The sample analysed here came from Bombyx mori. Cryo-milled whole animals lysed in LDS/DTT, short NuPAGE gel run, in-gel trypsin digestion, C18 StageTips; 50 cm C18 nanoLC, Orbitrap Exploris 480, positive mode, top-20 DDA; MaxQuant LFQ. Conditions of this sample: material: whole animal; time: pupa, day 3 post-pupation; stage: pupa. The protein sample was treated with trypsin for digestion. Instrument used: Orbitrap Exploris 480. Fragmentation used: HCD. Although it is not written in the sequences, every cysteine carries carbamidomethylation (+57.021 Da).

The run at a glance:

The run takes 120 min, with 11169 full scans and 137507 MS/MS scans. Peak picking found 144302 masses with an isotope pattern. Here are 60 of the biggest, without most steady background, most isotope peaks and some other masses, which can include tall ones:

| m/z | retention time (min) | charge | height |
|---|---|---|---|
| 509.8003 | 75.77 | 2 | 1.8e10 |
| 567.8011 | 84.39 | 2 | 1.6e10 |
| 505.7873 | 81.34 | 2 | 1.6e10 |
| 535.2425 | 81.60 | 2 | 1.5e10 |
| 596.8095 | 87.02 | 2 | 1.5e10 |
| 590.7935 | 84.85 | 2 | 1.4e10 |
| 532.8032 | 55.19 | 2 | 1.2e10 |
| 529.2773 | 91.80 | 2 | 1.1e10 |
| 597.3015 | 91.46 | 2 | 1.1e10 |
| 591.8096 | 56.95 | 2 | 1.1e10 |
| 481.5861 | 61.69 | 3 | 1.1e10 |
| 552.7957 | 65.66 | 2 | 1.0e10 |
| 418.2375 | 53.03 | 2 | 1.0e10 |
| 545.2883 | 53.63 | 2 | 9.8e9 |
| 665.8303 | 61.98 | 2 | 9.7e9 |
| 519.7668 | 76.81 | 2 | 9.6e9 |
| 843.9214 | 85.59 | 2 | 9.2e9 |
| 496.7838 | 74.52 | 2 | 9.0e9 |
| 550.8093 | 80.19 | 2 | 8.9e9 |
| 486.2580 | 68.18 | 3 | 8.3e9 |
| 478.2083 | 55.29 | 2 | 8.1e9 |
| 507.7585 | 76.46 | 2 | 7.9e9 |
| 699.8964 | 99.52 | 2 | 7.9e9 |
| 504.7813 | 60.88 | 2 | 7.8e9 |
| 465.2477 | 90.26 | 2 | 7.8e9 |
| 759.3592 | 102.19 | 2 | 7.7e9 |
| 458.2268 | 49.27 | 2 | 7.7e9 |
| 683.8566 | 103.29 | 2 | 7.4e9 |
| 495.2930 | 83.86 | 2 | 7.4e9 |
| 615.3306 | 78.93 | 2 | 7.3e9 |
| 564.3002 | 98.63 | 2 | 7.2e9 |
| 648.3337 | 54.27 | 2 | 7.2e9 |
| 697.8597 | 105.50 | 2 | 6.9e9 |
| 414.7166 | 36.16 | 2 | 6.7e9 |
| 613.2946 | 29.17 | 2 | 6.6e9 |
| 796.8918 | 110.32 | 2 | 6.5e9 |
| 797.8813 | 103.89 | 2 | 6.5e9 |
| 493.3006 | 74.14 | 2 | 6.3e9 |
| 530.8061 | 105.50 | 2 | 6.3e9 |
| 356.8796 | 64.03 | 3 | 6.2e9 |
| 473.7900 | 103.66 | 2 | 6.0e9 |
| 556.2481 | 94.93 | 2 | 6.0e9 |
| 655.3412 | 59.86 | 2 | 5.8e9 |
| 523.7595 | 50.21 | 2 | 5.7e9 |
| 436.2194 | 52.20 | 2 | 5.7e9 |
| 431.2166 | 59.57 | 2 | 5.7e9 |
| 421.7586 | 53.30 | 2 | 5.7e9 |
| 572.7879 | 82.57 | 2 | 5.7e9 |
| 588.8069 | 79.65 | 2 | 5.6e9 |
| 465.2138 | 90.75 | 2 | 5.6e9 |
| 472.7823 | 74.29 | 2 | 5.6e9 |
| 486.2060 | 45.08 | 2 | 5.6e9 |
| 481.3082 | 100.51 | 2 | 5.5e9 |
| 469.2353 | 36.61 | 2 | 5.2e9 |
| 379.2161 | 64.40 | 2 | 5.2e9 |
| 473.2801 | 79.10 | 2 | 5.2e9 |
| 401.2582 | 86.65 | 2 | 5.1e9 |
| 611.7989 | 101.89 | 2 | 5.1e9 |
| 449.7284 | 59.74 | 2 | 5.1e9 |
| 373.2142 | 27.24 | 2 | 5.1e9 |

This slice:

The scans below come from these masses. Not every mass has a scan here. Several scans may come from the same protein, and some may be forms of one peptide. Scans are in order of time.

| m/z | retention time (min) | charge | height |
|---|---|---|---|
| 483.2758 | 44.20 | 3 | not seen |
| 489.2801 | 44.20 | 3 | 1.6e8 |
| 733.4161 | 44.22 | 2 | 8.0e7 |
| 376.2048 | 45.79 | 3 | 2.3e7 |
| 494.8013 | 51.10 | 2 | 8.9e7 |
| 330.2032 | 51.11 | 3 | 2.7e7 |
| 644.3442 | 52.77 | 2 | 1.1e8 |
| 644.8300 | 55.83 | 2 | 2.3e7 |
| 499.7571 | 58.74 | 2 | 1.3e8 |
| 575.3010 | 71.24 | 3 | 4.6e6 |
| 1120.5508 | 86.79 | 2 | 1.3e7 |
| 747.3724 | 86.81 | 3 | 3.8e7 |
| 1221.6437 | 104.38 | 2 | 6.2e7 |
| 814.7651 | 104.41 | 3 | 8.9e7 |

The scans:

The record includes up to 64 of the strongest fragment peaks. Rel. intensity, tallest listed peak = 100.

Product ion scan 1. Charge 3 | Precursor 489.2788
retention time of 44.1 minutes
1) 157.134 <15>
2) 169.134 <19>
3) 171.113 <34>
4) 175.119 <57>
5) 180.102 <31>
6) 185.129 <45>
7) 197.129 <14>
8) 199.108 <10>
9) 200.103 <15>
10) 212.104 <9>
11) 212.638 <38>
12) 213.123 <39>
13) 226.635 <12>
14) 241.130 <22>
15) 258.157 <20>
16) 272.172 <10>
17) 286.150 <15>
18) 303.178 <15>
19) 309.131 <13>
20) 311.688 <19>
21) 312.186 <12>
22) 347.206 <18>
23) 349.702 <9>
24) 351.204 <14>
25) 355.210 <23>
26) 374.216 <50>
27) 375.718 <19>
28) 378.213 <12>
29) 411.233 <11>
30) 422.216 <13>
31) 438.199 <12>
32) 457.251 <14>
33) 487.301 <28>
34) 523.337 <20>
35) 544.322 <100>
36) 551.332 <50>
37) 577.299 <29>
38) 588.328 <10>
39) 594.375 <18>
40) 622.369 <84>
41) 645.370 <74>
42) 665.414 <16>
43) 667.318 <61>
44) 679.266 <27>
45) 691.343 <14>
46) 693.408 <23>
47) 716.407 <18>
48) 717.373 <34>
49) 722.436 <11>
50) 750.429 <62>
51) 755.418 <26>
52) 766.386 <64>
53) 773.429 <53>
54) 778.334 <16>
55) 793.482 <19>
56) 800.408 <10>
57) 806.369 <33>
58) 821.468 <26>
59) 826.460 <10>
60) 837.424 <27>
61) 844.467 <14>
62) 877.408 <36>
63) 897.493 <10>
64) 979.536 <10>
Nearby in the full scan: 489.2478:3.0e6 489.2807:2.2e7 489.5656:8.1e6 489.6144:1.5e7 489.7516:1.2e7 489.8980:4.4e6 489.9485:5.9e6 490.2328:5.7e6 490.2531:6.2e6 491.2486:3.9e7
Best match: TRPPVAAGATGLAQR
Match probability: 99%
Runners-up: none
Protein: Medium-chain specific acyl-CoA dehydrogenase, mitochondrial (A0A8R2APE9)
Peak annotations:
y5 544.32
b6 622.37
y6 645.37
b8 750.43
y1 175.12
y8 773.43
y3 374.22
b5 551.33
internal LA 185.13
internal VA 171.11
y4 487.30
b9 821.47
y8-H2O 755.42
b7 693.41
b3 355.21
b2-NH3 241.13
a5 523.34
b2 258.16
b8^2+ 375.72
internal PV-CO 169.13
b6^2+ 311.69
a6 594.38
y7 716.41
b7^2+ 347.21
a7 665.41
internal AQ 200.10
y2-NH3 286.15
y2 303.18
internal LA-CO 157.13
y9 844.47
internal PV 197.13
y8-H2O^2+ 378.21
b4^2+ 226.64
b9^2+ 411.23
a8 722.44
y10-H2O 897.49
y9-H2O 826.46
b11 979.54
y7-H2O^2+ 349.70

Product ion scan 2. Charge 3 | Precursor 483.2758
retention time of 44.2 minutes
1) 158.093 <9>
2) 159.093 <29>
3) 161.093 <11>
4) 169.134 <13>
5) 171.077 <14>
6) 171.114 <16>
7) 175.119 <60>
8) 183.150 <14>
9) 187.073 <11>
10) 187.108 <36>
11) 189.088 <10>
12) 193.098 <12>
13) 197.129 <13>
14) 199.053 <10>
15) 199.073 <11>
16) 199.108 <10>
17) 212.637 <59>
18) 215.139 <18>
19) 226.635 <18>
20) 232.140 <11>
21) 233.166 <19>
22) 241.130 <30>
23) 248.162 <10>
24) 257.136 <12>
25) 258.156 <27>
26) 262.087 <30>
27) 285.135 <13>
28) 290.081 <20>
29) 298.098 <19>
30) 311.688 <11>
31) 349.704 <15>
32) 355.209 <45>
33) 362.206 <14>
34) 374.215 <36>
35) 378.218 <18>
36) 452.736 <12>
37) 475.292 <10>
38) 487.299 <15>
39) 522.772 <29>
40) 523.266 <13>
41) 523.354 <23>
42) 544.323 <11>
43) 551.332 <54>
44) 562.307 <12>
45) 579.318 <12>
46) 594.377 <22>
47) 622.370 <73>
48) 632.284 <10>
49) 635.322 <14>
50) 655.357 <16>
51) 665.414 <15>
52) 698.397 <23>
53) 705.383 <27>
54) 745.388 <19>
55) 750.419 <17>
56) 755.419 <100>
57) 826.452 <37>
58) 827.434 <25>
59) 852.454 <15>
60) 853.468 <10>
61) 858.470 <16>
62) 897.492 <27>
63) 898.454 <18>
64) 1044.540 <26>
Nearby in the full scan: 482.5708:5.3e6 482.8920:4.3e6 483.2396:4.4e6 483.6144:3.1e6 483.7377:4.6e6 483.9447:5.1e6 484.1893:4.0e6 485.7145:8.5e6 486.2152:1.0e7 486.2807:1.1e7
Against scan 1, this peptide measures about 18.01 Da lighter. Recurring here: scan 1's b5, b6, b6^2+, b8, y1, y3, y4 and y5. Moved by the same mass: scan 1's y7 to 698.40, y8 to 755.42, y9 to 826.45.
Best match: TRPPVAAGAT(-18.01)GLAQR
Match probability: 90%
Runners-up: none
Protein: Medium-chain specific acyl-CoA dehydrogenase, mitochondrial (A0A8R2APE9)
Peak annotations:
y8 755.42
b6 622.37
y1 175.12
b5 551.33
b3 355.21
y9 826.45
y3 374.22
b2-NH3 241.13
y10 897.49
b2 258.16
y7 698.40
a6 594.38
b4^2+ 226.64
y8^2+ 378.22
b8 750.42
internal VA 171.11
y7^2+ 349.70
y4 487.30
internal PV-CO 169.13
internal PV 197.13
b6^2+ 311.69
y5 544.32
y1-NH3 158.09

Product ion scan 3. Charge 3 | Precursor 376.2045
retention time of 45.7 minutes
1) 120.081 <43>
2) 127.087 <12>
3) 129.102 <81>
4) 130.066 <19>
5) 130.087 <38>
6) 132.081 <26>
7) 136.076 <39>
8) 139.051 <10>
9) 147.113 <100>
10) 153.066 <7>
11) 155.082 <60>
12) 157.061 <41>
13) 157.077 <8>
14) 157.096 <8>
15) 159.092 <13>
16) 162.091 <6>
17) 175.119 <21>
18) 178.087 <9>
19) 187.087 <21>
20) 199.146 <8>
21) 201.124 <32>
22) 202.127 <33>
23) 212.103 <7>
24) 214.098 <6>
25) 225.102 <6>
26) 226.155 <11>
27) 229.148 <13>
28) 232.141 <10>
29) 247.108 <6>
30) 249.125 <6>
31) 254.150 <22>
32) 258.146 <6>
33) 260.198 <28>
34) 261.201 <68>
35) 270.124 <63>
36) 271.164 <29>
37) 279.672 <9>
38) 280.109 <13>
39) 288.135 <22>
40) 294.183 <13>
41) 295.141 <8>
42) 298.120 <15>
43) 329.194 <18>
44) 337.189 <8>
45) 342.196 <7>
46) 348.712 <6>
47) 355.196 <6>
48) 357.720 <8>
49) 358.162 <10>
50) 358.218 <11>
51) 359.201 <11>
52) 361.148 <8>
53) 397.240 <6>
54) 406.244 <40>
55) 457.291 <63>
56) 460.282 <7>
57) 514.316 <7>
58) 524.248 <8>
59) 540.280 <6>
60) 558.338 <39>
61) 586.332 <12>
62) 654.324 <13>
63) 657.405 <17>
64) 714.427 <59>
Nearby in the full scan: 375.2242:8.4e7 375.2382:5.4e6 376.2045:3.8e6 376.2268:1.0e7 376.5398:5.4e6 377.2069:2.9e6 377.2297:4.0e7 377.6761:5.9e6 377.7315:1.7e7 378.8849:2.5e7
Best match: EWPGVTPGRK
Match probability: 99%
Runners-up: none
Protein: Medium-chain specific acyl-CoA dehydrogenase, mitochondrial (A0A8R2APE9)
Peak annotations:
y1 147.11
y1-H2O 129.10
y4 457.29
y7 714.43
y8^2+ 406.24
y5 558.34
y1-NH3 130.09
y8^3+ 271.16
internal PGV 254.15
a2 288.14
y6 657.41
b2-H2O 298.12
W immonium 159.09
y4^2+ 229.15
y5^2+ 279.67
y7^2+ 357.72
internal GVT 258.15
internal PGVT 355.20
y8-H2O^2+ 397.24
y7-H2O^2+ 348.71

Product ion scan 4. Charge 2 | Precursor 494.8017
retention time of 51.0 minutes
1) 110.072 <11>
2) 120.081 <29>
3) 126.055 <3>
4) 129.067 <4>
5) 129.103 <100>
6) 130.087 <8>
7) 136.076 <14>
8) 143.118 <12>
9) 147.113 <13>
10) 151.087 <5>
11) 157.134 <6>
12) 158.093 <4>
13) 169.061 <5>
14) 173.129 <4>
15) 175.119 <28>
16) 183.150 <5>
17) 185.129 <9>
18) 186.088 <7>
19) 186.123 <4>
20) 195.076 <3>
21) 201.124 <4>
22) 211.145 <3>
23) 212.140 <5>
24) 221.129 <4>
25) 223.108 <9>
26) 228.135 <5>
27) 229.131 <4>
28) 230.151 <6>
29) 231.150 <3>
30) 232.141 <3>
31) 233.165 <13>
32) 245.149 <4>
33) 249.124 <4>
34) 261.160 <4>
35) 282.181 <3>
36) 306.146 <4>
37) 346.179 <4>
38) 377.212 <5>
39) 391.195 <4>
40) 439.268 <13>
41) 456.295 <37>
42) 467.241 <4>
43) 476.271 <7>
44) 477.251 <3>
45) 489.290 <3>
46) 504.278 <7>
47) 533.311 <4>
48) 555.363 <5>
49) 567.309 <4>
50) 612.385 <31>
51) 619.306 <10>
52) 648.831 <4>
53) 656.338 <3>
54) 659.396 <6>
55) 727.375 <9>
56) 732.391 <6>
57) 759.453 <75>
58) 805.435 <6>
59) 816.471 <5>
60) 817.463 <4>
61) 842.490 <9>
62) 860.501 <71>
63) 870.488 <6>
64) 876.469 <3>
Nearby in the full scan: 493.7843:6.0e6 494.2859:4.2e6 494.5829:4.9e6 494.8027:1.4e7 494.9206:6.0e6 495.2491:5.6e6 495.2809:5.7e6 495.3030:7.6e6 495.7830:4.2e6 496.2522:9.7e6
Best match: KTFGVPIAR
Match probability: 99%
Runners-up: none
Protein: Medium-chain specific acyl-CoA dehydrogenase, mitochondrial (A0A8R2APE9)
Peak annotations:
y7 759.45
y8 860.50
y4 456.30
y6 612.39
F immonium 120.08
y1 175.12
y4-NH3 439.27
internal IA 185.13
y8-H2O 842.49
internal IA-CO 157.13
b2 230.15
y5 555.36
b2-H2O 212.14
internal PI-CO 183.15
y1-NH3 158.09
internal TF 249.12
internal TF-CO 221.13
internal TFG 306.15
b5 533.31
y2-NH3 229.13
internal PIA 282.18
internal PI 211.15

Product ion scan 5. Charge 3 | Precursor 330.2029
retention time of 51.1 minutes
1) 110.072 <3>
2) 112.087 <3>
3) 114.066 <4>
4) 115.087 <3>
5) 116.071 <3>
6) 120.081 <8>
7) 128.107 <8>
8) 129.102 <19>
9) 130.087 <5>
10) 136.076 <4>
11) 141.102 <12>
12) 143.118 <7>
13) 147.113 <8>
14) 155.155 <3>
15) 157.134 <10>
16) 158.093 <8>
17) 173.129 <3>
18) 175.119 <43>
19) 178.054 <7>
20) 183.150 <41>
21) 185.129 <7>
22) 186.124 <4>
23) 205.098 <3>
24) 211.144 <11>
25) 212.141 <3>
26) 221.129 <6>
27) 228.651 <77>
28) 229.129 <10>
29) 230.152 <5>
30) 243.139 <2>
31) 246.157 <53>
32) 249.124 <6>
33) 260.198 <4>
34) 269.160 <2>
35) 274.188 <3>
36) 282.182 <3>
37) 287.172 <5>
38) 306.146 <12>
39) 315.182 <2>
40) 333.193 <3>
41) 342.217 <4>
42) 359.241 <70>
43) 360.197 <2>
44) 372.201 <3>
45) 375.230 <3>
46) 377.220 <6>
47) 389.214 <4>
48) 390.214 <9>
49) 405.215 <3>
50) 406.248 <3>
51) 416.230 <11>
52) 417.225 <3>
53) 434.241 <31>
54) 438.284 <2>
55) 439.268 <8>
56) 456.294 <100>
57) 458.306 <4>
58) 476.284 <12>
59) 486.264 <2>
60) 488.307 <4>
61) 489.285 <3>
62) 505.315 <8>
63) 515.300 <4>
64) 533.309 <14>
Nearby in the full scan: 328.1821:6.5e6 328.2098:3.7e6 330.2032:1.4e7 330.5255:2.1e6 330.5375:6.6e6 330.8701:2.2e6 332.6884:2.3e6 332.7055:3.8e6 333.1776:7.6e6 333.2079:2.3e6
Same neutral mass as scan 4, at another charge and at about the same time. The peaks in common include scan 4's b2, b5, y1 and y4.
Best match: KTFGVPIAR
Match probability: 99%
Runners-up: none
Protein: Medium-chain specific acyl-CoA dehydrogenase, mitochondrial (A0A8R2APE9)
Peak annotations:
y4 456.29
y4^2+ 228.65
y3 359.24
y2 246.16
y1 175.12
internal PI-CO 183.15
b4 434.24
b5 533.31
internal TFG 306.15
b4-H2O 416.23
internal PI 211.14
y2-NH3 229.13
internal IA-CO 157.13
y1-NH3 158.09
y4-NH3 439.27
a5 505.32
F immonium 120.08
internal IA 185.13
internal TF 249.12
b3 377.22
internal TF-CO 221.13
b2 230.15
y3-NH3 342.22
b5-H2O 515.30
a4 406.25
b2-H2O 212.14
R-NH3 immonium 112.09
internal PIA 282.18
internal TFGV 405.22
internal FG 205.10
y4-H2O 438.28
b3-NH3 360.20

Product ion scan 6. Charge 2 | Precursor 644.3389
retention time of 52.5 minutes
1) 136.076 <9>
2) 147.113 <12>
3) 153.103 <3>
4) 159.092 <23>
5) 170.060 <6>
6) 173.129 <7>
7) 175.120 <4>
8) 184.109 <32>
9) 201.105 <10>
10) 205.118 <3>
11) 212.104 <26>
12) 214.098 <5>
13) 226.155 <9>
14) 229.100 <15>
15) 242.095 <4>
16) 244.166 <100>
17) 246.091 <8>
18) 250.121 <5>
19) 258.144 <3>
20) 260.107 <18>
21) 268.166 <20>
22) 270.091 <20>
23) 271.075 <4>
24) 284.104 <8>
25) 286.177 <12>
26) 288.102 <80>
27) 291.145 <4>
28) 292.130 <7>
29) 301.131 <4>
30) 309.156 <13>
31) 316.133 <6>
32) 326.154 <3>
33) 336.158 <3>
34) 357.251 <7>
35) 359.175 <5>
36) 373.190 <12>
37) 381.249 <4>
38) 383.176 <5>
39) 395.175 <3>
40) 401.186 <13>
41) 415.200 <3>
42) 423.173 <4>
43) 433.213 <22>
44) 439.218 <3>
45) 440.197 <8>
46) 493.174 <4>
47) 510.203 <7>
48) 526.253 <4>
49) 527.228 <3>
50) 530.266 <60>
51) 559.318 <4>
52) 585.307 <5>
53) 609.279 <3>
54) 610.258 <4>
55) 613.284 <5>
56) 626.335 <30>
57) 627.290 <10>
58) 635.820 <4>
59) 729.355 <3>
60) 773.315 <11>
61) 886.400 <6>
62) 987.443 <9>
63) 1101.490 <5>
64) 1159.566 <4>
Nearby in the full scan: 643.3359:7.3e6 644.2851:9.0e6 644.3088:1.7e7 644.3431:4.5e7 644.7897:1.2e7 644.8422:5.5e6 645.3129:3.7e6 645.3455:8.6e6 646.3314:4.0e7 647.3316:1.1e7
Best match: KGDEWILNGQK
Match probability: 90%
Runners-up: none
Protein: Medium-chain specific acyl-CoA dehydrogenase, mitochondrial (A0A8R2APE9)
Peak annotations:
W immonium 159.09
y1 147.11
y10 1159.57
precursor-NH3^2+ 635.82
y5 559.32
b6 729.36
y2-NH3 258.14
Apparently also in the isolation window: WNTLCSSYEK [z=2] - b2 301.13, y3 439.22, y4 526.25, y5 613.28, y6 773.32, y7 886.40, y8 987.44, y9 1101.49

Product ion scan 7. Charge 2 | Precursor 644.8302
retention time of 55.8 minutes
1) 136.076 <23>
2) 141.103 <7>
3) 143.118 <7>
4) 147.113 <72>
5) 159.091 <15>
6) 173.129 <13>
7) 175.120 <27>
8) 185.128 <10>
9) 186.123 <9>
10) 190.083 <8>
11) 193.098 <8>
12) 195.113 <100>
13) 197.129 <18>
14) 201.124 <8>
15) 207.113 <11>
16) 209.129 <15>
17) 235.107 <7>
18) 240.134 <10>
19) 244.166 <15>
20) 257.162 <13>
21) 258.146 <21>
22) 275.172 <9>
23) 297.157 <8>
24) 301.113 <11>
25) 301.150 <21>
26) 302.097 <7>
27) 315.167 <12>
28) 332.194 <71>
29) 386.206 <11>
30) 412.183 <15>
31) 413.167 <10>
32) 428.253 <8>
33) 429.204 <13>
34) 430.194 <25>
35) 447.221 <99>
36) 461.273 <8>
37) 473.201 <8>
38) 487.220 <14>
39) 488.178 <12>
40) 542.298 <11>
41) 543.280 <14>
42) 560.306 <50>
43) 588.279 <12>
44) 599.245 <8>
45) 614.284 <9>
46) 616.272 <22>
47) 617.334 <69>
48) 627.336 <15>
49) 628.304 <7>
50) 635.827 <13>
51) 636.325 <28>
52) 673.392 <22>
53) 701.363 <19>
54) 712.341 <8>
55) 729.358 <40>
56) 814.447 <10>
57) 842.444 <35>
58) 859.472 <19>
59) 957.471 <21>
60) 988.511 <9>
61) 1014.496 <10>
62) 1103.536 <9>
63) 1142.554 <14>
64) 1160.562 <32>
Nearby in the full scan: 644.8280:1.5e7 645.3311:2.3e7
Relative to scan 6, this peptide measures about 0.98 Da heavier. Recurring here: that scan's b6 and y1. Moved by the same mass: that scan's y5 to 560.31, y10 to 1160.56.
Best match: KGDEWILN(+0.98)GQK
Match probability: 99%
Runners-up: none
Protein: Medium-chain specific acyl-CoA dehydrogenase, mitochondrial (A0A8R2APE9)
Peak annotations:
y4 447.22
y1 147.11
y3 332.19
y5 560.31
b6 729.36
b7 842.44
y10 1160.56
precursor-NH3^2+ 636.33
b4 430.19
b5 616.27
y6 673.39
y2-NH3 258.15
b3 301.15
b8 957.47
y7 859.47
a6 701.36
W immonium 159.09
b4-H2O 412.18
y5-NH3 543.28
b10 1142.55
precursor-H2O^2+ 635.83
y2-H2O 257.16
a5 588.28
y3-NH3 315.17
internal GDEW 488.18
internal EWIL 542.30
internal N(+0.98)GQ 301.11
b4-NH3 413.17
a7 814.45
b9 1014.50
y8 988.51
y2 275.17
b2 186.12
y9 1103.54
b5-NH3 599.25
b6-NH3 712.34
internal GDE 302.10

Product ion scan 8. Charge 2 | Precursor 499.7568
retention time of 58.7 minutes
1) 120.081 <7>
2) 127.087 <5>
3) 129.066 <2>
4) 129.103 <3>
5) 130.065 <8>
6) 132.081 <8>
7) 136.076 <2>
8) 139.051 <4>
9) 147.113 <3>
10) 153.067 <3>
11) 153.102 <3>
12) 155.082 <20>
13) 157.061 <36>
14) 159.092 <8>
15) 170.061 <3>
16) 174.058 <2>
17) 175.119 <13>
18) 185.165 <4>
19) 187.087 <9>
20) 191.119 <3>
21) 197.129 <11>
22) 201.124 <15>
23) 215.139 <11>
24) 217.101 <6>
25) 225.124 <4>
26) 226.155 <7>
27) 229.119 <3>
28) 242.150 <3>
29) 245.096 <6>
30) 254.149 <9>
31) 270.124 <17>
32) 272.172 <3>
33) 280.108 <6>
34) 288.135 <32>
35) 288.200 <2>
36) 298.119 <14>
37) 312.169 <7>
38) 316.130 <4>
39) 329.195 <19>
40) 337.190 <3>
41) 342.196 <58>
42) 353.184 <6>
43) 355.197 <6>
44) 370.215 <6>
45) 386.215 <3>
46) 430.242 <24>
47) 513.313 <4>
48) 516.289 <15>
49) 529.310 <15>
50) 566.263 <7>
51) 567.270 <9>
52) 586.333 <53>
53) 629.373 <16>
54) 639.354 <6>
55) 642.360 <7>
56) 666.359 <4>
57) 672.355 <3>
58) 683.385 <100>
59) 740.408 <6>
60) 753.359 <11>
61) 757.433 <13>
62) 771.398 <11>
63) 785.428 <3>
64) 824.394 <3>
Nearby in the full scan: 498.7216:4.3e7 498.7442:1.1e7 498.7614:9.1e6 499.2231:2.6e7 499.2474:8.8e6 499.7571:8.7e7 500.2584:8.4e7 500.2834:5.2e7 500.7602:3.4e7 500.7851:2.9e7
Against scan 3, this peptide measures about 128.09 Da lighter. Shifted by that mass, divided by the ion's charge: that scan's y4 to 329.20 (y3 here), y5 to 430.24 (y4 here), y6 to 529.31 (y5 here), y7 to 586.33 (y6 here), y8^2+ to 342.20 (y7^2+ here).
Best match: EWPGVTPGR
Match probability: 99%
Runners-up: none
Protein: Medium-chain specific acyl-CoA dehydrogenase, mitochondrial (A0A8R2APE9)
Peak annotations:
y7 683.39
y7^2+ 342.20
y6 586.33
a2 288.14
y4 430.24
internal PG 155.08
y3 329.20
internal VT 201.12
y5 529.31
b2-H2O 298.12
y1 175.12
internal PGV 254.15
W immonium 159.09
y3-NH3 312.17
internal PGVT 355.20
internal PG-CO 127.09
b2 316.13
y7-NH3 666.36
b8 824.39

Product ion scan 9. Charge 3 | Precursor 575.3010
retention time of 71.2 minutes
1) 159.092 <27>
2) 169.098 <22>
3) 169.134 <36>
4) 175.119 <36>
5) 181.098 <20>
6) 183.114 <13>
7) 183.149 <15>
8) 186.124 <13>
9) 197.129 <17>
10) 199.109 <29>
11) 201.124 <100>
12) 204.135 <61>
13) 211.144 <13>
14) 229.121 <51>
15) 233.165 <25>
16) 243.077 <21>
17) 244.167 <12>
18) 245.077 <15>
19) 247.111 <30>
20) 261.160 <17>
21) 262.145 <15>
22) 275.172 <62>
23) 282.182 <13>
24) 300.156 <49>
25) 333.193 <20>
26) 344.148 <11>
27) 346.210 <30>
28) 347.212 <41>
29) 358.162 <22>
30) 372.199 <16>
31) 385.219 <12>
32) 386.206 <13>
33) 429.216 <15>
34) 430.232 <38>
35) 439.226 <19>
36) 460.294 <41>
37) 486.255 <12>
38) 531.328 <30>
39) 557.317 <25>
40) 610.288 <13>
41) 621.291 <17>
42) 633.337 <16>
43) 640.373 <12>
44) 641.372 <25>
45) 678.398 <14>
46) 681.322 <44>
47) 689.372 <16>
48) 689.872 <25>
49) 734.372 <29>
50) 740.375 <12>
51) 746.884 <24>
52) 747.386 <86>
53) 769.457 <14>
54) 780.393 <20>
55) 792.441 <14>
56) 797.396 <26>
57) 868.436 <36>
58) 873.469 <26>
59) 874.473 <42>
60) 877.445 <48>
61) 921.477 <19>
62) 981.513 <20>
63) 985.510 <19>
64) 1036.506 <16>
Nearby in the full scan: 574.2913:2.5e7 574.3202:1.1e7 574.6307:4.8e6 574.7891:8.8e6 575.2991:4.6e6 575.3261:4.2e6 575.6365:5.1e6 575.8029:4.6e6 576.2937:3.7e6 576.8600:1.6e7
Best match: FTKDEIIPVAGQYDK
Match probability: 90%
Runners-up: none
Protein: Medium-chain specific acyl-CoA dehydrogenase, mitochondrial (A0A8R2APE9)
Peak annotations:
y8 877.45
y6 681.32
b6 734.37
y7 780.39
y8^2+ 439.23
b5 621.29
y5 610.29
Apparently also in the isolation window: APLAGPYAFSR [z=2] - b2 169.10, y1 175.12, b3 282.18, y6 740.38, y7 797.40, y8 868.44, y9 981.51

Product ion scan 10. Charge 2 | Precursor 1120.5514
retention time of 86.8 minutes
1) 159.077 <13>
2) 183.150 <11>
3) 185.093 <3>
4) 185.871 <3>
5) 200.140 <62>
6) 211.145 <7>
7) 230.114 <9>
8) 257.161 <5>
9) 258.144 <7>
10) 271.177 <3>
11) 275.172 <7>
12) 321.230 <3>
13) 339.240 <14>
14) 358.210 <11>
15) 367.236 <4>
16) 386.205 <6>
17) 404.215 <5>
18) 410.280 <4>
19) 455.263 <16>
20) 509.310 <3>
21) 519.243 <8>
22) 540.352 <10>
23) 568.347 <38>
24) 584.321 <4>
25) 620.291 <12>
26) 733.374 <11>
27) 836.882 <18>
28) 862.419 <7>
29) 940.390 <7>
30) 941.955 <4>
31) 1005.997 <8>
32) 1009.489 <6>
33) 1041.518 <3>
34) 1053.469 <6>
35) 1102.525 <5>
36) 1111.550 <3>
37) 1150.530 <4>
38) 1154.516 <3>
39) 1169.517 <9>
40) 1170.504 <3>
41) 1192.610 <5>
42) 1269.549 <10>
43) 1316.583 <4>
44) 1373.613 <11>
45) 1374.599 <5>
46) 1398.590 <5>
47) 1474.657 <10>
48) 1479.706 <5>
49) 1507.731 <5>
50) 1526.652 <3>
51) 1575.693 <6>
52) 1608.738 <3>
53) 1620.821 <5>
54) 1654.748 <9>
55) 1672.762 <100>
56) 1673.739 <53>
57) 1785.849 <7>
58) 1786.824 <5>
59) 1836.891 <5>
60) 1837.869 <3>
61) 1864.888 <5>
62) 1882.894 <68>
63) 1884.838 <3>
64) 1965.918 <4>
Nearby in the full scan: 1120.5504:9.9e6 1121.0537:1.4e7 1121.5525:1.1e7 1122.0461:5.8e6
Best match: SAAKPIPTTGFCFELTDEQK
Match probability: 99%
Runners-up: none
Protein: Medium-chain specific acyl-CoA dehydrogenase, mitochondrial (A0A8R2APE9)
Peak annotations:
y14 1672.76
y16 1882.89
internal AK 200.14
b6 568.35
y14^2+ 836.88
b5 455.26
internal KPI 339.24
b2 159.08
y5 620.29
y11 1373.61
y6 733.37
b4 358.21
internal PI-CO 183.15
a6 540.35
y12 1474.66
b3 230.11
y14-H2O 1654.75
y9 1169.52
y17^2+ 1006.00
y4 519.24
y2-NH3 258.14
internal PI 211.15
y7 862.42
y2 275.17
y15 1785.85
y3-H2O 386.21
y8 1009.49
y13 1575.69
y16-H2O 1864.89
y2-H2O 257.16
y3 404.22
b14 1507.73
b17 1836.89
b15 1620.82
y10 1316.58
internal AKPI 410.28
y16^2+ 941.96
b18 1965.92
internal AAK 271.18
y18^2+ 1041.52
precursor-H2O^2+ 1111.55

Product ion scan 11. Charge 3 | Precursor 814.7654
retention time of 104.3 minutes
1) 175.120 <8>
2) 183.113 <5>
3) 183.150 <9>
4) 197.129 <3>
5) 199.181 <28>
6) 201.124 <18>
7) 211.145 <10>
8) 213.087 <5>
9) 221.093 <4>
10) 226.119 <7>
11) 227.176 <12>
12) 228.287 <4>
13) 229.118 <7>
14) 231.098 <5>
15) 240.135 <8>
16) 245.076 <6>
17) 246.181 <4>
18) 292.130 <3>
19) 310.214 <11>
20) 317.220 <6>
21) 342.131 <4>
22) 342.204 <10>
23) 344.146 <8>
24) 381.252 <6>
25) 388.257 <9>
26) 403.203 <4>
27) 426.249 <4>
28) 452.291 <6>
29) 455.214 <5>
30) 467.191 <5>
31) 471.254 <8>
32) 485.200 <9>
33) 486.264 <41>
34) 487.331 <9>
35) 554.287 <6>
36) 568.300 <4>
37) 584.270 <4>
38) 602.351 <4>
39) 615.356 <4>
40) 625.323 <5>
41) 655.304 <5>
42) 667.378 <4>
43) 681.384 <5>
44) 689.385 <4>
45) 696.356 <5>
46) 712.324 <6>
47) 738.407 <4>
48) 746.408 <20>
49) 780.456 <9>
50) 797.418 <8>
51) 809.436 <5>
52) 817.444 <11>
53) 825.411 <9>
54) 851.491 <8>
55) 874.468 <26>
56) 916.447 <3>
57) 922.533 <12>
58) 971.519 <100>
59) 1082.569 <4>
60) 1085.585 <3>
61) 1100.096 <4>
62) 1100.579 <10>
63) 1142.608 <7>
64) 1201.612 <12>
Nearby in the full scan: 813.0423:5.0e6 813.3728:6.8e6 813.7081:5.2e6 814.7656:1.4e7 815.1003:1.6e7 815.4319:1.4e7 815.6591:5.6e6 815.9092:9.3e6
Best match: LIDEPLVAAYGVTEPGAGSDVAGIK
Match probability: 99%
Runners-up: none
Protein: Medium-chain specific acyl-CoA dehydrogenase, mitochondrial (A0A8R2APE9)
Peak annotations:
y11 971.52
y11^2+ 486.26
a2 199.18
y10 874.47
y8 746.41
internal VT 201.12
y13 1201.61
b2 227.18
b9 922.53
internal PLV 310.21
y9 817.44
b3 342.20
internal PL 211.15
y4 388.26
b7 780.46
y5 487.33
internal PL-CO 183.15
internal PGAGSD 485.20
b8 851.49
internal ID 229.12
internal PGA 226.12
b11 1142.61
y3 317.22
internal PLVA 381.25
internal PLVAA 452.29
internal DE 245.08
internal IDEP 455.21
internal TE 231.10
b6 681.38
internal TE-H2O 213.09
internal VT-H2O 183.11
y7 689.39
b5 568.30
internal PLVAAY 615.36
internal DEP 342.13
y6 602.35
internal YG 221.09
internal AYG 292.13
b10 1085.59

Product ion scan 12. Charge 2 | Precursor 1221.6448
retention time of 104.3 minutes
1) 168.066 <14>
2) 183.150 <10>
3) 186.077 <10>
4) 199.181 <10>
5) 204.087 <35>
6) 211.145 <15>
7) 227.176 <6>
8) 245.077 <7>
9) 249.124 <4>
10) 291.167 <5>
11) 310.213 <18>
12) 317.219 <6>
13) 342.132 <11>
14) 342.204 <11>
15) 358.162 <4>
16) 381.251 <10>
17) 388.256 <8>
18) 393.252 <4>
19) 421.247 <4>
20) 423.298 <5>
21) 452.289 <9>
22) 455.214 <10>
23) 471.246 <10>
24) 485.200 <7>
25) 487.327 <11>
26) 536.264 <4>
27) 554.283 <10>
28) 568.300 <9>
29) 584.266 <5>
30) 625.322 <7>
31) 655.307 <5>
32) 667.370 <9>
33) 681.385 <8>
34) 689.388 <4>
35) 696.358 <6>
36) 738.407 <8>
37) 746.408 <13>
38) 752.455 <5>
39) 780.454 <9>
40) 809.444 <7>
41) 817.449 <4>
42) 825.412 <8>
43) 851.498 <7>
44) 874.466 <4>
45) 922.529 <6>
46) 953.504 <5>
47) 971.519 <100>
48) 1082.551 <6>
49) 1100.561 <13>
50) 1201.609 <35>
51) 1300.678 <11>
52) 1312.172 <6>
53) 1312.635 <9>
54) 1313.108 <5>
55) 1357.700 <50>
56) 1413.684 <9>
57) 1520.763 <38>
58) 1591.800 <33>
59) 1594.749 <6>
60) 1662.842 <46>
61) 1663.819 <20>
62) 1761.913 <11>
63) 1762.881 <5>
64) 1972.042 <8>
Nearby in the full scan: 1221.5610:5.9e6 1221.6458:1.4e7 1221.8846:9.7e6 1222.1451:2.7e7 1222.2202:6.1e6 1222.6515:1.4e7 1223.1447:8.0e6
Same neutral mass as scan 11, at another charge and at about the same time. Recurring here: that scan's y4, y5, y7, y8, y9, y10, y11 and y13.
Best match: LIDEPLVAAYGVTEPGAGSDVAGIK
Match probability: 99%
Runners-up: none
Protein: Medium-chain specific acyl-CoA dehydrogenase, mitochondrial (A0A8R2APE9)
Peak annotations:
y11 971.52
y15 1357.70
y18 1662.84
y16 1520.76
y13 1201.61
y17 1591.80
internal PLV 310.21
internal PL 211.15
y12 1100.56
y8 746.41
y5 487.33
y19 1761.91
b3 342.20
internal DEP 342.13
y14 1300.68
internal IDEP 455.21
internal PL-CO 183.15
internal PLVA 381.25
b4 471.25
a2 199.18
b5 568.30
b7 780.45
internal PLVAA 452.29
b6 681.39
y21 1972.04
y4 388.26
internal DE 245.08
b8 851.50
internal PGAGSD 485.20
b9 922.53
y3 317.22
y12-H2O 1082.55
b2 227.18
y11-H2O 953.50
a7 752.46
y10 874.47
y9 817.45
internal IDE 358.16
y7 689.39

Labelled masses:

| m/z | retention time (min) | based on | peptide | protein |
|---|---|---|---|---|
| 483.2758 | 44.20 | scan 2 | TRPPVAAGAT(-18.01)GLAQR | Medium-chain specific acyl-CoA dehydrogenase, mitochondrial (A0A8R2APE9) |
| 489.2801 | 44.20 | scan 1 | TRPPVAAGATGLAQR | Medium-chain specific acyl-CoA dehydrogenase, mitochondrial (A0A8R2APE9) |
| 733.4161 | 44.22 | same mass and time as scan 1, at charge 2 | TRPPVAAGATGLAQR | Medium-chain specific acyl-CoA dehydrogenase, mitochondrial (A0A8R2APE9) |
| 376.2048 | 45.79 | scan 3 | EWPGVTPGRK | Medium-chain specific acyl-CoA dehydrogenase, mitochondrial (A0A8R2APE9) |
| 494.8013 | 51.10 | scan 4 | KTFGVPIAR | Medium-chain specific acyl-CoA dehydrogenase, mitochondrial (A0A8R2APE9) |
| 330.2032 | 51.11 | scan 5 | KTFGVPIAR | Medium-chain specific acyl-CoA dehydrogenase, mitochondrial (A0A8R2APE9) |
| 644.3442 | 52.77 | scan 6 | KGDEWILNGQK | Medium-chain specific acyl-CoA dehydrogenase, mitochondrial (A0A8R2APE9) |
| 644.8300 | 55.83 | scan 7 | KGDEWILN(+0.98)GQK | Medium-chain specific acyl-CoA dehydrogenase, mitochondrial (A0A8R2APE9) |
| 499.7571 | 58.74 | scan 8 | EWPGVTPGR | Medium-chain specific acyl-CoA dehydrogenase, mitochondrial (A0A8R2APE9) |
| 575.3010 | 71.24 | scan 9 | FTKDEIIPVAGQYDK | Medium-chain specific acyl-CoA dehydrogenase, mitochondrial (A0A8R2APE9) |
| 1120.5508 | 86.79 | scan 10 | SAAKPIPTTGFCFELTDEQK | Medium-chain specific acyl-CoA dehydrogenase, mitochondrial (A0A8R2APE9) |
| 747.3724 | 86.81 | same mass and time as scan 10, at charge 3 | SAAKPIPTTGFCFELTDEQK | Medium-chain specific acyl-CoA dehydrogenase, mitochondrial (A0A8R2APE9) |
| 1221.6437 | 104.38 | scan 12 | LIDEPLVAAYGVTEPGAGSDVAGIK | Medium-chain specific acyl-CoA dehydrogenase, mitochondrial (A0A8R2APE9) |
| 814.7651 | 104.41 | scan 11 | LIDEPLVAAYGVTEPGAGSDVAGIK | Medium-chain specific acyl-CoA dehydrogenase, mitochondrial (A0A8R2APE9) |

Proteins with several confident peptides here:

- Scans 1, 2, 3, 4, 5, 6, 7, 8, 9, 10, 11 and 12: 8 peptides of Medium-chain specific acyl-CoA dehydrogenase, mitochondrial (A0A8R2APE9). These scans cover residues 26-45, 54-68, 149-173, 179-189, 227-236, 280-294 and 307-315 of its 423 residues.